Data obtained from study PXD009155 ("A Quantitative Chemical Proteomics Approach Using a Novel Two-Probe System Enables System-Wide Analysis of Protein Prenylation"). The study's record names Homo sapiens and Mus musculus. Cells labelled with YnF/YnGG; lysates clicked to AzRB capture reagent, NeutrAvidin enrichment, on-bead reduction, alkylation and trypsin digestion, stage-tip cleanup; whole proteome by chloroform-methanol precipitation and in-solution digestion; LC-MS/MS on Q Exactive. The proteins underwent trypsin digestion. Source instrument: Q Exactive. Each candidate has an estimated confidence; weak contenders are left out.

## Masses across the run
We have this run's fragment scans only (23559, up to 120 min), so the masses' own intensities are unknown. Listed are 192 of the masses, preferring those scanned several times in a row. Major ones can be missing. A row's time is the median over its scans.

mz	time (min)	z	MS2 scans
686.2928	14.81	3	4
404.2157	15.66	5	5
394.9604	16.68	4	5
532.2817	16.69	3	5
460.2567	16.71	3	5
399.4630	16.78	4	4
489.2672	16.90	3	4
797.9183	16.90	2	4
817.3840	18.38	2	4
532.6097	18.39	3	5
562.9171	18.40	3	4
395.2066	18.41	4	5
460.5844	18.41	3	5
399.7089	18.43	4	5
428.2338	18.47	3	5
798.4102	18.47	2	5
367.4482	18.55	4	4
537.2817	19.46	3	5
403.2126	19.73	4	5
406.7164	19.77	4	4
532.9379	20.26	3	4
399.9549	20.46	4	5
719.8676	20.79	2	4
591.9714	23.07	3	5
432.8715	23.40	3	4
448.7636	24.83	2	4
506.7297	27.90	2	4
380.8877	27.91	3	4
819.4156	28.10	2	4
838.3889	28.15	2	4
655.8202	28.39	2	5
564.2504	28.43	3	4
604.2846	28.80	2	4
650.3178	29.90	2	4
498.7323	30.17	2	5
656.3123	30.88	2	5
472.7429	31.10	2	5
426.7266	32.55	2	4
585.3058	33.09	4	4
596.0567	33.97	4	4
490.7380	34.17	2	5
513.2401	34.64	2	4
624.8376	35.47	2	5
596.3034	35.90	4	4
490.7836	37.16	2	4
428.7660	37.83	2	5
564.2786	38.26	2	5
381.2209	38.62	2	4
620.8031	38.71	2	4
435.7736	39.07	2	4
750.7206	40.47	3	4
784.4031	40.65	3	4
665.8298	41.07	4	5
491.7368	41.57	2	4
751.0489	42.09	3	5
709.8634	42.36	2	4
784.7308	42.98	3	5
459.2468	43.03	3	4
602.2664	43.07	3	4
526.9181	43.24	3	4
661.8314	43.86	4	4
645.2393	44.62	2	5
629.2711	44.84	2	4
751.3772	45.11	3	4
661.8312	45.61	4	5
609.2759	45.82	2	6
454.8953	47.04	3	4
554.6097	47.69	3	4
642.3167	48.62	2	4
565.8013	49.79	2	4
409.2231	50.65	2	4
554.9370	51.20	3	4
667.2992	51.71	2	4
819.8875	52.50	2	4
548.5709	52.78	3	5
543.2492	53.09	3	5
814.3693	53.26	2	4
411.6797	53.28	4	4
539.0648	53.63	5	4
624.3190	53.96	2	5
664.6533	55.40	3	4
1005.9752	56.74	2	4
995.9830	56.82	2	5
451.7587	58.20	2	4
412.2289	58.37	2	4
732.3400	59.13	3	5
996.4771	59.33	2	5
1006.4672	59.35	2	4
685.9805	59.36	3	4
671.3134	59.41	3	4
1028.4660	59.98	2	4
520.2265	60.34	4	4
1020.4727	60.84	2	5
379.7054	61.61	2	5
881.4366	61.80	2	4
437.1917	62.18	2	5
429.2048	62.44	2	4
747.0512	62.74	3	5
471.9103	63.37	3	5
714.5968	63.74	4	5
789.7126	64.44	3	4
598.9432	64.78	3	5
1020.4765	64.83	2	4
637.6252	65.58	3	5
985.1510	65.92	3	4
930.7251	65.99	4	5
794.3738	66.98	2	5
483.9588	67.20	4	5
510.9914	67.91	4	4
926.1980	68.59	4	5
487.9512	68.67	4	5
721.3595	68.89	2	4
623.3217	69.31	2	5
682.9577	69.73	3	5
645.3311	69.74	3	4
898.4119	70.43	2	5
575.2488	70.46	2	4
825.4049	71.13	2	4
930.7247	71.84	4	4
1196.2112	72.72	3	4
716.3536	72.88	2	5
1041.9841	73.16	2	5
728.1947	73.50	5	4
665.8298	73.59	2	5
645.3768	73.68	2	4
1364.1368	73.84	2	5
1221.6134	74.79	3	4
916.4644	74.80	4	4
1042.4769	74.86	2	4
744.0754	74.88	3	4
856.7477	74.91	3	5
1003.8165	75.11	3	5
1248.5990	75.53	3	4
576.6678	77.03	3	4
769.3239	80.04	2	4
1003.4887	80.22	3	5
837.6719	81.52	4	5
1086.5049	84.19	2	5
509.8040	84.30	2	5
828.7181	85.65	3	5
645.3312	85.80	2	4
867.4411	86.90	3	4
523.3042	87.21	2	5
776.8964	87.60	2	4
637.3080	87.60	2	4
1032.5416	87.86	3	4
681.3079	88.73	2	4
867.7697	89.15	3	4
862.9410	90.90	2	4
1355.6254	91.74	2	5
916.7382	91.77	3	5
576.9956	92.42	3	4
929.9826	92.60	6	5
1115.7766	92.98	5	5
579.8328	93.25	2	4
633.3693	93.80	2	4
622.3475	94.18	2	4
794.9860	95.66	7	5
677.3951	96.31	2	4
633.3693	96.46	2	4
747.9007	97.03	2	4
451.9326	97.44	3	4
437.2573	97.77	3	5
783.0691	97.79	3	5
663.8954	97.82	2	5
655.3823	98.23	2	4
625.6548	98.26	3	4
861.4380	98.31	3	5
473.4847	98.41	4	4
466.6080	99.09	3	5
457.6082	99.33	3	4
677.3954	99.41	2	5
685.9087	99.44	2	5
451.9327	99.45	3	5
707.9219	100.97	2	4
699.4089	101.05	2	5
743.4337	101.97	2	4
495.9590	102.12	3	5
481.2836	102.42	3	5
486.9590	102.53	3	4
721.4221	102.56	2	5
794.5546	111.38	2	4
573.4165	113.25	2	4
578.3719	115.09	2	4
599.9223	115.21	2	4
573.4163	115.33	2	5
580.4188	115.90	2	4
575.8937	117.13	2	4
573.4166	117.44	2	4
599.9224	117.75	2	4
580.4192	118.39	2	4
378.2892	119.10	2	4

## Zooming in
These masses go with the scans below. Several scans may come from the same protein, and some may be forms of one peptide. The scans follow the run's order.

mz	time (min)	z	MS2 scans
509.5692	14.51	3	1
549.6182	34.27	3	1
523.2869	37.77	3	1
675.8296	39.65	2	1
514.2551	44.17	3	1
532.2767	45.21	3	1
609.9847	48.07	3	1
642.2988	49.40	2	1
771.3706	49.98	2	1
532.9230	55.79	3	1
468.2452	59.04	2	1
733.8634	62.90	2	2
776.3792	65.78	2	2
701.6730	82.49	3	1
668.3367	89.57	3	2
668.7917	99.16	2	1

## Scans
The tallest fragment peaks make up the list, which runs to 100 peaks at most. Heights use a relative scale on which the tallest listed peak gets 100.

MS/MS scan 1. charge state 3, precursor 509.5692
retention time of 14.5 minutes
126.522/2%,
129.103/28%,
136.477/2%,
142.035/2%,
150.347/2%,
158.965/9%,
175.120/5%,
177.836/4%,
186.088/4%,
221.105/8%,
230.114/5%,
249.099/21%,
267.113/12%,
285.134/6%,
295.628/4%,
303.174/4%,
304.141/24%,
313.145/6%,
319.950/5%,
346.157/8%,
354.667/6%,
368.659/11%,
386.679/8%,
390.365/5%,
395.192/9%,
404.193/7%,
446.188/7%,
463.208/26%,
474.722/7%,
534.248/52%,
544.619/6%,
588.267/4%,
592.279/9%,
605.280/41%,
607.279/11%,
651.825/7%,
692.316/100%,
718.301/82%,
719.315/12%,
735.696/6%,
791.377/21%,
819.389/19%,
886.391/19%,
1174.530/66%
Matches:
1. EHFHGQVSAAC[Carbamidomethyl]QR | near certain, 99%
Identified fragments: y6 = 692.32, b6-H2O = 718.30, y4 = 534.25, y5 = 605.28, y3 = 463.21, y7 = 791.38, b2-H2O = 249.10, b2 = 267.11, b6++ = 368.66, y3-NH3 = 446.19, int HF = 285.13, y1 = 175.12, int SAA = 230.11, b5-H2O++ = 295.63, y5-NH3 = 588.27, y2 = 303.17, int GQ = 186.09

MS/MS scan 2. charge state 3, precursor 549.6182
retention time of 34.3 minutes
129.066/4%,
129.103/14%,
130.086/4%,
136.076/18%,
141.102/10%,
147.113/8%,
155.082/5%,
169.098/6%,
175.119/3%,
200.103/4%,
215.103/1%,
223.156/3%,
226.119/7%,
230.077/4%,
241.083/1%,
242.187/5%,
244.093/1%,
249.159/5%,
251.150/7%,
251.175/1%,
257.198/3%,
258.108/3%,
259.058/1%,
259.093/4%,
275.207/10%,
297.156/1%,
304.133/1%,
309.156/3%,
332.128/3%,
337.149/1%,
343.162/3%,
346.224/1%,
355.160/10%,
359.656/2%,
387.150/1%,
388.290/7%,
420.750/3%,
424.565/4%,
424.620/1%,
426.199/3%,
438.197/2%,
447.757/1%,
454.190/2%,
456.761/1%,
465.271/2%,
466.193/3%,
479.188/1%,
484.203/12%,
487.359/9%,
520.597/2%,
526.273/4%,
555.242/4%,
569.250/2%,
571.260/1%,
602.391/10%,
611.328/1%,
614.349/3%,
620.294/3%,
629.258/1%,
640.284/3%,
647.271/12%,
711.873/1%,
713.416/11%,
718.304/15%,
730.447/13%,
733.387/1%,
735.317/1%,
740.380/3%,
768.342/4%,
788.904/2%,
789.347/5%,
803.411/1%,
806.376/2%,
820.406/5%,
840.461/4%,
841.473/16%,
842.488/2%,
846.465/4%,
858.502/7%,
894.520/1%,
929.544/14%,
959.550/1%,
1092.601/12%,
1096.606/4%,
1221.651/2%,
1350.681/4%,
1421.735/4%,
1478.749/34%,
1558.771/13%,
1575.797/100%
Matches:
1. APGAEEYAQQDVLKK | near certain, 99%
Identified fragments: y14 = 1575.80, y13 = 1478.75, imm Y = 136.08, y7-NH3 = 841.47, b7 = 718.30, y8 = 929.54, y1-H2O = 129.10, y14-NH3 = 1558.77, y6 = 730.45, int PGAEEY = 647.27, int PGAEE = 484.20, y9 = 1092.60, y6-NH3 = 713.42, y2 = 275.21, a2 = 141.10, int PGAE = 355.16, y5 = 602.39, y4 = 487.36, y1 = 147.11, b3 = 226.12, y7 = 858.50, y3 = 388.29, b2 = 169.10, int LK = 242.19, b8 = 789.35, int PG = 155.08, b6 = 555.24, int GA = 129.07, y1-NH3 = 130.09, int EE = 259.09, y12 = 1421.74, int AQ = 200.10, y11 = 1350.68, b5 = 426.20, y7-H2O++ = 420.75, y2-H2O = 257.20, int QDV = 343.16, int GAE = 258.11, y10 = 1221.65, y8++ = 465.27, y8-NH3++ = 456.76, int QD = 244.09, int GAEE = 387.15, y10++ = 611.33, b4 = 297.16, int EE-H2O = 241.08, int DV = 215.10

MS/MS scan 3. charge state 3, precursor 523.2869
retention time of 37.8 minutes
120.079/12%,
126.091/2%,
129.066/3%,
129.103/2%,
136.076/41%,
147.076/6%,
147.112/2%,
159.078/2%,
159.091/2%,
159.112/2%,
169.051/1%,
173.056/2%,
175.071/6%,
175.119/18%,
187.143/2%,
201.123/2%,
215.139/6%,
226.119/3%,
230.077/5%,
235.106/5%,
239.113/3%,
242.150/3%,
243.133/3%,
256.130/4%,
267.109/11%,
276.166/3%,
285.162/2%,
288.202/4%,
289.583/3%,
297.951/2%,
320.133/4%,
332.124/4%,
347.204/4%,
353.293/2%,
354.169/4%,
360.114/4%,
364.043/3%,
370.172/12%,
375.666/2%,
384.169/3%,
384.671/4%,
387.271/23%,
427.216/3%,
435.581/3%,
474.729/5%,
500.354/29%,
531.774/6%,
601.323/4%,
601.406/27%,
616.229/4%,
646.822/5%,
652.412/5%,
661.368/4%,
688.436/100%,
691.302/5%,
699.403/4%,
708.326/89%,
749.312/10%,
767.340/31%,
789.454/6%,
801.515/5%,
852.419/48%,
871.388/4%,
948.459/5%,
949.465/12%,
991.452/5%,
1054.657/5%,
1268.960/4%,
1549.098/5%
Matches:
1. HEKEDGAISTIVLR | near certain, 99%
Identified fragments: y6 = 688.44, b7 = 767.34, y4 = 500.35, y5 = 601.41, y3 = 387.27, y1 = 175.12, b2 = 267.11, b7-H2O = 749.31, y7 = 801.52, y2 = 288.20, b7++ = 384.17, int GAI = 242.15, a2 = 239.11

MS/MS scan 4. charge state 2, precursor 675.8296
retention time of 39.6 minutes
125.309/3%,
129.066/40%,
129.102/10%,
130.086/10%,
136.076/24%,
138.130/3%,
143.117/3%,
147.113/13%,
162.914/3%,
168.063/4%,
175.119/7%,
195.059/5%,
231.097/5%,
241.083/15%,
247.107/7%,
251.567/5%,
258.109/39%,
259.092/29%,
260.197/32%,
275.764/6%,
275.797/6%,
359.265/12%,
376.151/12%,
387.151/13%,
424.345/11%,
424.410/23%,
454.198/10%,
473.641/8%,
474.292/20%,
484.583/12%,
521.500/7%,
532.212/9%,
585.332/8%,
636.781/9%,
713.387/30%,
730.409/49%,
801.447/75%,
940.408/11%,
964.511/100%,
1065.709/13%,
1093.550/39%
Matches:
1. GAEEYAQQDVLK | near certain, 99%
Identified fragments: y8 = 964.51, y7 = 801.45, y6 = 730.41, b2 = 129.07, b3 = 258.11, y9 = 1093.55, y2 = 260.20, y6-NH3 = 713.39, int EE = 259.09, imm Y = 136.08, y4 = 474.29, int EE-H2O = 241.08, b4 = 387.15, y1 = 147.11, y3 = 359.27, y1-NH3 = 130.09, y1-H2O = 129.10, int EE-CO = 231.10

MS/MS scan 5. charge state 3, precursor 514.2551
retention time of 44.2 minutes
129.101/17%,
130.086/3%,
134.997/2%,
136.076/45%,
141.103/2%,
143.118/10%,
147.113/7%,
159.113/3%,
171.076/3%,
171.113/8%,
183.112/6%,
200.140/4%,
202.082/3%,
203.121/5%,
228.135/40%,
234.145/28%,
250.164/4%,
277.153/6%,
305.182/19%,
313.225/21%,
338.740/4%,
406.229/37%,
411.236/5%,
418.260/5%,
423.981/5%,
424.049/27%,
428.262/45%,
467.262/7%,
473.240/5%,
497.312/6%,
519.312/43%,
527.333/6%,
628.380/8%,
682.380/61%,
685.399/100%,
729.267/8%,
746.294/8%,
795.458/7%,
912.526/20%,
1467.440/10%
Matches:
1. INSDDSNLYLTASK | near certain, 99%
Identified fragments: y6 = 682.38, imm Y = 136.08, y5 = 519.31, b2 = 228.14, y4 = 406.23, y2 = 234.15, y3 = 305.18, y1-H2O = 129.10, b7-NH3 = 729.27, b7 = 746.29, y1 = 147.11, y7 = 795.46, int LY = 277.15, a2 = 200.14, int NS = 202.08, y1-NH3 = 130.09

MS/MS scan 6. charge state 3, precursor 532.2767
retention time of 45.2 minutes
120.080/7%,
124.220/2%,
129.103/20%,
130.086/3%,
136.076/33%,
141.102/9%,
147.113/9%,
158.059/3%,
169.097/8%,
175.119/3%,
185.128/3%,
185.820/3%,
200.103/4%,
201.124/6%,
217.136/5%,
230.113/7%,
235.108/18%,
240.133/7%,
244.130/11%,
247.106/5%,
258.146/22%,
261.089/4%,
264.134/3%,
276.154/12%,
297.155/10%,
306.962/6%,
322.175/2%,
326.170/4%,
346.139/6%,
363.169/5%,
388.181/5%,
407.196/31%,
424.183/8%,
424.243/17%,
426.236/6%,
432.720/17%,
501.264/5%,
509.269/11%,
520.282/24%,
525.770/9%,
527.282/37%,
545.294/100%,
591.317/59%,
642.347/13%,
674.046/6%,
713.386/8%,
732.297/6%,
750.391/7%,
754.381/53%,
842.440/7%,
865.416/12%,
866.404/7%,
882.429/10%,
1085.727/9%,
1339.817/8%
Matches:
1. KDLSTPAQYALMEK | near certain, 99%
Identified fragments: b5 = 545.29, y5 = 591.32, y6 = 754.38, b5-H2O = 527.28, imm Y = 136.08, y3 = 407.20, y4 = 520.28, y2-H2O = 258.15, y1-H2O = 129.10, int YA = 235.11, y7-H2O++ = 432.72, b6 = 642.35, y7-NH3 = 865.42, y2 = 276.15, b2 = 244.13, int PAQ = 297.16, y7 = 882.43, y9++ = 525.77, int PA-CO = 141.10, y1 = 147.11, b7 = 713.39, int PA = 169.10, int LS = 201.12, b4-H2O = 426.24, int AQY = 363.17, int AQ = 200.10, int ME = 261.09, y1-NH3 = 130.09, int AL = 185.13

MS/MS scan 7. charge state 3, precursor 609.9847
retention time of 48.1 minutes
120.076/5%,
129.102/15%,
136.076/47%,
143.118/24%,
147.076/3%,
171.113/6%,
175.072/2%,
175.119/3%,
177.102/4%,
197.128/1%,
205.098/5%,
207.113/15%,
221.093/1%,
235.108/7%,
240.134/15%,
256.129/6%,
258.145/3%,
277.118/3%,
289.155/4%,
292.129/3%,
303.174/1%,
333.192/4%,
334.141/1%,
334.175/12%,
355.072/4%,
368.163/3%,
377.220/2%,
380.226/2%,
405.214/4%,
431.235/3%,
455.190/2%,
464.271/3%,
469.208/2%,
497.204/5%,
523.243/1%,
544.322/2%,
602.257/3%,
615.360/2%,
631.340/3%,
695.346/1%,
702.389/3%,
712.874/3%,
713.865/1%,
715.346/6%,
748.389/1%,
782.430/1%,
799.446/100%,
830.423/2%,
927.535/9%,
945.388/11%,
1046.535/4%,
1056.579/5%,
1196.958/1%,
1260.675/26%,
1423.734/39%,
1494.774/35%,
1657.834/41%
Matches:
1. GIYAYGFEKPSAIQQR | near certain, 99%
Identified fragments: y7 = 799.45, imm Y = 136.08, y14 = 1657.83, y12 = 1423.73, y13 = 1494.77, y11 = 1260.68, a2 = 143.12, int EK-H2O = 240.13, int YA-CO = 207.11, b3 = 334.18, y8 = 927.54, int YA = 235.11, b2 = 171.11, int PSA = 256.13, int GF = 205.10, y9 = 1056.58, int YGFE = 497.20, int GF-CO = 177.10, b4 = 405.21, y1 = 175.12, y6 = 702.39, y3 = 431.24, int EK = 258.15, y8++ = 464.27, int AYG = 292.13, int FE = 277.12, int YGF = 368.16, a4 = 377.22, y5 = 615.36, y4 = 544.32, int YAYG = 455.19, int YG = 221.09, y2 = 303.17, y7-NH3 = 782.43, int GFE = 334.14

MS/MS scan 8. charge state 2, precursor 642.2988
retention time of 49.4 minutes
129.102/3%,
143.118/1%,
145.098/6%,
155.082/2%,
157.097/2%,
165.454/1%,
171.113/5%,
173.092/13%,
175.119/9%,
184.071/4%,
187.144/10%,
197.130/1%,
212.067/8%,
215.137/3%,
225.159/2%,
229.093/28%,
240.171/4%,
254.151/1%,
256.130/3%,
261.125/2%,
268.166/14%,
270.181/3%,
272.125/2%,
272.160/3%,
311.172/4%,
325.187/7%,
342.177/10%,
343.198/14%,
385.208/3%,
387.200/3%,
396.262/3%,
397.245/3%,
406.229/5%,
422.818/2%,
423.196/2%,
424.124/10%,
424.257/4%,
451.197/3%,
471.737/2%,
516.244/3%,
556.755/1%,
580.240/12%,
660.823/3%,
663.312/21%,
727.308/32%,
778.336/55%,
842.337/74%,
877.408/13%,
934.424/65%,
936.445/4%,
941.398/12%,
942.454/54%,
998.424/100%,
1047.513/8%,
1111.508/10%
Matches:
1. ATIGVDFEM[Oxidation]ER | near certain, 99%
Identified fragments: y8 = 998.42, y6 = 842.34, y8-CH4SO = 934.42, y6-CH4SO = 778.34, y5 = 727.31, y5-CH4SO = 663.31, b3-H2O = 268.17, b4 = 343.20, y7-CH4SO = 877.41, b2 = 173.09, y4 = 580.24, y7 = 941.40, y9 = 1111.51, int TI-CO = 187.14, y1 = 175.12, y9-CH4SO = 1047.51, b4-H2O = 325.19, a2 = 145.10, int IG = 171.11, b5-H2O = 424.26, y4-CH4SO = 516.24, int TI = 215.14, y3-CH4SO = 387.20, int IGV = 270.18, int GV-CO = 129.10, y3 = 451.20, int IGVD = 385.21, int TIG = 272.16, b2-H2O = 155.08, int GV = 157.10, int GVD = 272.13, int TI-H2O = 197.13, int TIG-H2O = 254.15, int IG-CO = 143.12

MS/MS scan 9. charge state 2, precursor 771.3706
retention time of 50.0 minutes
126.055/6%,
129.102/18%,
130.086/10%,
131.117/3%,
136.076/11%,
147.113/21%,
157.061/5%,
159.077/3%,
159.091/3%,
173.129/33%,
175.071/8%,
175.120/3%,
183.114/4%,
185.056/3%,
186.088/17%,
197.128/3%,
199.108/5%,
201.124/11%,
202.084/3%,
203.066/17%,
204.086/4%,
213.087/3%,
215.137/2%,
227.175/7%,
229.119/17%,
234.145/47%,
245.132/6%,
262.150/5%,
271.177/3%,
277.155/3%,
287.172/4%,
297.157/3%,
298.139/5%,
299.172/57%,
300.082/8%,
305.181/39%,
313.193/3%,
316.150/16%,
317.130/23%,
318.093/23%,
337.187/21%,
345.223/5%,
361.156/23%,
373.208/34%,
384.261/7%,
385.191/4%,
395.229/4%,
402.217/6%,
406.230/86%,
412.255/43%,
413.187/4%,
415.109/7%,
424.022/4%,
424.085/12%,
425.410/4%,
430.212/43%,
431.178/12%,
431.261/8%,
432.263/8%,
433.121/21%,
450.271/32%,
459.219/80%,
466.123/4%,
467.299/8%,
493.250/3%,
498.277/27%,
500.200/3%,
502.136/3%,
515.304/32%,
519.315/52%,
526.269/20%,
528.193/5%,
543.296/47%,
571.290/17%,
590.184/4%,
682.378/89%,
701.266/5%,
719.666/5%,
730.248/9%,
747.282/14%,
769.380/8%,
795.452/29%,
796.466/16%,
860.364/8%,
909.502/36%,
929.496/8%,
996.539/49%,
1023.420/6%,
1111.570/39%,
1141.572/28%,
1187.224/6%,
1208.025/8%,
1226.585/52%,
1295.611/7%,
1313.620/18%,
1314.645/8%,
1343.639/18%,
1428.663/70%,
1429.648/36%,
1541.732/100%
Compared with scan 5, the neutral mass is about 0.98 Da heavier. Recurring here: that scan's y1, y2, y3, y4, y5, y6 and y7. Shifted by that mass: scan 5's b2 to 229.12, b7 to 747.28.
Matches:
1. IN[Deamidated]SDDSNLYLTASK | near certain, 99%
Identified fragments: p = 1541.73, y6 = 682.38, y4 = 406.23, y13 = 1428.66, y11 = 1226.59, y5 = 519.32, y9 = 996.54, y2 = 234.15, y10 = 1111.57, y3 = 305.18, y8 = 909.50, int LTAS = 373.21, y7 = 795.45, int N[Deamidated]SD = 318.09, y1 = 147.11, int N[Deamidated]SDD = 433.12, y12 = 1313.62, y1-H2O = 129.10, int N[Deamidated]S = 203.07, b2 = 229.12, b3 = 316.15, b7 = 747.28, b4 = 431.18, a2 = 201.12, imm Y = 136.08, y1-NH3 = 130.09, b7-NH3 = 730.25, int N[Deamidated]SD-H2O = 300.08, int N[Deamidated]S-CO = 175.07, b8 = 860.36, y12-H2O = 1295.61, b9 = 1023.42, b5-H2O = 528.19, b3-H2O = 298.14, y3-H2O = 287.17, int AS = 159.08, int LY = 277.16, int SN = 202.08, int N[Deamidated]S-H2O = 185.06

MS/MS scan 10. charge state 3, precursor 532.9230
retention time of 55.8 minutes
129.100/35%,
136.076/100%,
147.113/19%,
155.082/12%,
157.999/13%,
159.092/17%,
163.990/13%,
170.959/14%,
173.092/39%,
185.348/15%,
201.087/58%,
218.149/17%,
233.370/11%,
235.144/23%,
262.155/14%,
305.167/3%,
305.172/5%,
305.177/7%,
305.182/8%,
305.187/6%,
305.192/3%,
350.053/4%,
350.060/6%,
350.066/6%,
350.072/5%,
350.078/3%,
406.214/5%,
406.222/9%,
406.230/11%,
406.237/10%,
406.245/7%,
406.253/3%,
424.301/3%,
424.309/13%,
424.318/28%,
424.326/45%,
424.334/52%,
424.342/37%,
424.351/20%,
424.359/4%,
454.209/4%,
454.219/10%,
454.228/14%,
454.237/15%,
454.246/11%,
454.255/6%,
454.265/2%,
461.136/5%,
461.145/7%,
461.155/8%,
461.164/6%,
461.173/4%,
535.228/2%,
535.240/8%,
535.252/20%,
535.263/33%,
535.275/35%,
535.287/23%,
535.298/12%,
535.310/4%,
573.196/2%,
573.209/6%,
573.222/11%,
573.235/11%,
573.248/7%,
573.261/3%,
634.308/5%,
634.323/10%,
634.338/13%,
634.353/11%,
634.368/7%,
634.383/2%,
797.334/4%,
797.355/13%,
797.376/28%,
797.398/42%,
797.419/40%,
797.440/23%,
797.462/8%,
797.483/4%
Matches:
1. AEEWGVQYVETSAK | near certain, 99%
Identified fragments: imm Y = 136.08, b2 = 201.09, y7 = 797.40, a2 = 173.09, y5 = 535.28, y1 = 147.11, imm W = 159.09, y2 = 218.15, y8-H2O++ = 454.23, y6 = 634.34, y4 = 406.23, b5 = 573.24, y11++ = 634.32, y3 = 305.18

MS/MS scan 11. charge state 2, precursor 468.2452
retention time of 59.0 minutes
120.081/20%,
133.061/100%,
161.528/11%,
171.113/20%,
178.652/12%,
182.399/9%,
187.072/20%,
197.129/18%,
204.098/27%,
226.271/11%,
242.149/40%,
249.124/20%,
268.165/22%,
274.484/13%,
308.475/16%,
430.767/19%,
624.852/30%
Matches:
1. VAALTFEAN | near certain, 98%
Identified fragments: y1 = 133.06, b3 = 242.15, y2 = 204.10, y2-NH3 = 187.07, b2 = 171.11, int TF = 249.12, imm F = 120.08

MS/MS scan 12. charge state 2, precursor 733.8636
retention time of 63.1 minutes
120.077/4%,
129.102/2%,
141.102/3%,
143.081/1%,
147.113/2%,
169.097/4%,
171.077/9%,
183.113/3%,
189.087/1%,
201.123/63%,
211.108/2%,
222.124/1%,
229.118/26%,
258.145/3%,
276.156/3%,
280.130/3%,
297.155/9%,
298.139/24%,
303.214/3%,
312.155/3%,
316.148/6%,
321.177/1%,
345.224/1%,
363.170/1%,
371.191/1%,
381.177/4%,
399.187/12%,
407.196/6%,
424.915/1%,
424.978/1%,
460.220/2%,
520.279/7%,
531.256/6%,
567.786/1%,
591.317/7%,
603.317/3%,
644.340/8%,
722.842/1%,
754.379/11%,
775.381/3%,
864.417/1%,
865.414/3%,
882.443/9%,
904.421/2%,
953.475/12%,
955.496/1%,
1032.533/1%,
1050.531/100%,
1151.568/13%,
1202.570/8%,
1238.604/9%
Against scan 6, the neutral mass is about 128.10 Da lighter. Shared peaks include scan 6's y1, y2, y3, y4, y5, y6 and y7.
Matches:
1. DLSTPAQYALMEK | near certain, 99%
Identified fragments: y9 = 1050.53, a2 = 201.12, b2 = 229.12, b3-H2O = 298.14, y10 = 1151.57, b4-H2O = 399.19, y8 = 953.48, y6 = 754.38, y7 = 882.44, int PAQ = 297.16, y11 = 1238.60, int ST-H2O = 171.08, int PAQYAL = 644.34, y4 = 520.28, y5 = 591.32, int PAQYA = 531.26, y3 = 407.20, b3 = 316.15, int PA = 169.10, y2-H2O = 258.15, int PA-CO = 141.10, y2 = 276.16, y7-NH3 = 865.41, y1-H2O = 129.10, int PAQY = 460.22, y1 = 147.11, b2-H2O = 211.11, int ST = 189.09

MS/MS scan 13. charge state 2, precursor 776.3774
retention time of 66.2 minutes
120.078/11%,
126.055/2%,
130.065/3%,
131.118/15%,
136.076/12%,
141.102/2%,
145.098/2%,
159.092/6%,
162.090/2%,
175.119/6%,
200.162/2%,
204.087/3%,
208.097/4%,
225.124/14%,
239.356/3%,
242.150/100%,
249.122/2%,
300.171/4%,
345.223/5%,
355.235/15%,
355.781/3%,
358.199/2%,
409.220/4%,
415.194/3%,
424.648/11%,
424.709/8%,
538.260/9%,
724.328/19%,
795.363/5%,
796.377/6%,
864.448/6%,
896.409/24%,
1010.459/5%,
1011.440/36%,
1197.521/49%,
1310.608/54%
Matches:
1. LQIWDTAGQ[Deamidated]ESFR | near certain, 98%
Identified fragments: b2 = 242.15, y11 = 1310.61, y10 = 1197.52, y9 = 1011.44, y8 = 896.41, y6 = 724.33, b3 = 355.24, b2-NH3 = 225.12, y4 = 538.26, y1 = 175.12, imm W = 159.09, y7 = 795.36, y3 = 409.22, int IW = 300.17

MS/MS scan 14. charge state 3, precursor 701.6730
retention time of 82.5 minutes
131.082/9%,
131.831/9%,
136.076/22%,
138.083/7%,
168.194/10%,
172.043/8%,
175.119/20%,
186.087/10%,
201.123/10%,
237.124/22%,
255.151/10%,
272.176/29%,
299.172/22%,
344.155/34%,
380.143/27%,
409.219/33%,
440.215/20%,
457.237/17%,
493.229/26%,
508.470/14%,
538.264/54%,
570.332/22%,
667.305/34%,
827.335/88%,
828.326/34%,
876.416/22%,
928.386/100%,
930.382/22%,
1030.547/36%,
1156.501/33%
Matches:
1. SANALILTYDITC[Carbamidomethyl]EESFR | near certain, 99%
Identified fragments: y7 = 928.39, y6 = 827.34, y4 = 538.26, b4 = 344.16, y5 = 667.31, y9 = 1156.50, y3 = 409.22, int TYD = 380.14, int LTYD = 493.23, int NAL = 299.17, imm Y = 136.08, b6 = 570.33, b5-NH3 = 440.22, y1 = 175.12, b5 = 457.24, int AN = 186.09, a2 = 131.08

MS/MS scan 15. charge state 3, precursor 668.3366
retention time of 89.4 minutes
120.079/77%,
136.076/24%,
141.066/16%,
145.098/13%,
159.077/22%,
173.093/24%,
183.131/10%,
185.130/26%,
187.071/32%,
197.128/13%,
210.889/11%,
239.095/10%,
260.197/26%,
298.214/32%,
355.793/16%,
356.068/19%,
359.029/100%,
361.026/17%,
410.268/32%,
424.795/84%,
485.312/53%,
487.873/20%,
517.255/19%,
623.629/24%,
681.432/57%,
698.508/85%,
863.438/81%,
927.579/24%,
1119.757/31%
Matches: not identified

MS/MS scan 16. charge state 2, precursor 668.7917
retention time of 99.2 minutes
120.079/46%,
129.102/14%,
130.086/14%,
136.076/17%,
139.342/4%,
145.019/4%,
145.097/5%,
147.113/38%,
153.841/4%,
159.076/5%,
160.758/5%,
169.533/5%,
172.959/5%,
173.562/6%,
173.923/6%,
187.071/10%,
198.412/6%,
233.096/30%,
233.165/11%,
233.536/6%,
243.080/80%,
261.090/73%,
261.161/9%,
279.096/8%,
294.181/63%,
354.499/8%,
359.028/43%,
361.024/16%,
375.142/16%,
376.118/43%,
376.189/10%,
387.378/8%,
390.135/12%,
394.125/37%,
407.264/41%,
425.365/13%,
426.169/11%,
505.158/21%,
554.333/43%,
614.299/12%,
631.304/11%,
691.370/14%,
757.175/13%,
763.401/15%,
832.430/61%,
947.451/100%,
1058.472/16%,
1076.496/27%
Matches:
1. [Acetyl]-SMEDYDFLFK | near certain, 99%
Identified fragments: y7 = 947.45, b2-H2O = 243.08, b2 = 261.09, y2 = 294.18, y6 = 832.43, imm F = 120.08, int MED = 376.12, y4 = 554.33, y3 = 407.26, y1 = 147.11, int DYD = 394.13, a2 = 233.10, y8 = 1076.50, b4 = 505.16, imm Y = 136.08, y8-H2O = 1058.47, y1-H2O = 129.10, y1-NH3 = 130.09, b3 = 390.14, int YDF = 426.17, int FL-CO = 233.17, int DFL = 376.19, int FL = 261.16, int DY = 279.10

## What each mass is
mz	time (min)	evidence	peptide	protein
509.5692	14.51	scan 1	EHFHGQVSAAC[Carbamidomethyl]QR	RAB36
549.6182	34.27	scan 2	APGAEEYAQQDVLKK	CNP
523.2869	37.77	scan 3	HEKEDGAISTIVLR	CCT8
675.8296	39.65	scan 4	GAEEYAQQDVLK	CNP
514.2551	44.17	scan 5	INSDDSNLYLTASK	RAB34
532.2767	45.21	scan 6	KDLSTPAQYALMEK	RAB34
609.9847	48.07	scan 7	GIYAYGFEKPSAIQQR	EIF4A1 (or a close relative)
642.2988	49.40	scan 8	ATIGVDFEM[Oxidation]ER	RAB34
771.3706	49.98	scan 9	IN[Deamidated]SDDSNLYLTASK	RAB34
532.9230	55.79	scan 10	AEEWGVQYVETSAK	RALB
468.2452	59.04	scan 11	VAALTFEAN	RAB34
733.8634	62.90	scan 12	DLSTPAQYALMEK	RAB34
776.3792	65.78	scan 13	LQIWDTAGQ[Deamidated]ESFR	RAB2A (or a close relative)
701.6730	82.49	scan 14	SANALILTYDITC[Carbamidomethyl]EESFR	RAB30
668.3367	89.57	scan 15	no label	-
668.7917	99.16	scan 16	[Acetyl]-SMEDYDFLFK	RAB30

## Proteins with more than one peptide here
- Scans 2 and 4: 2 peptides of 2',3'-cyclic-nucleotide 3'-phosphodiesterase (CNP, P09543). These scans cover residues 262-276 of its 421 residues.
- Scans 5, 6, 8, 9, 11 and 12: 5 peptides of Ras-related protein Rab-34 (RAB34, Q9BZG1). These scans cover residues 83-93, 168-181, 212-220 and 239-252 of its 259 residues.
- Scans 14 and 16: 2 peptides of Ras-related protein Rab-30 (RAB30, Q15771). These scans cover residues 2-11 and 81-98 of its 203 residues.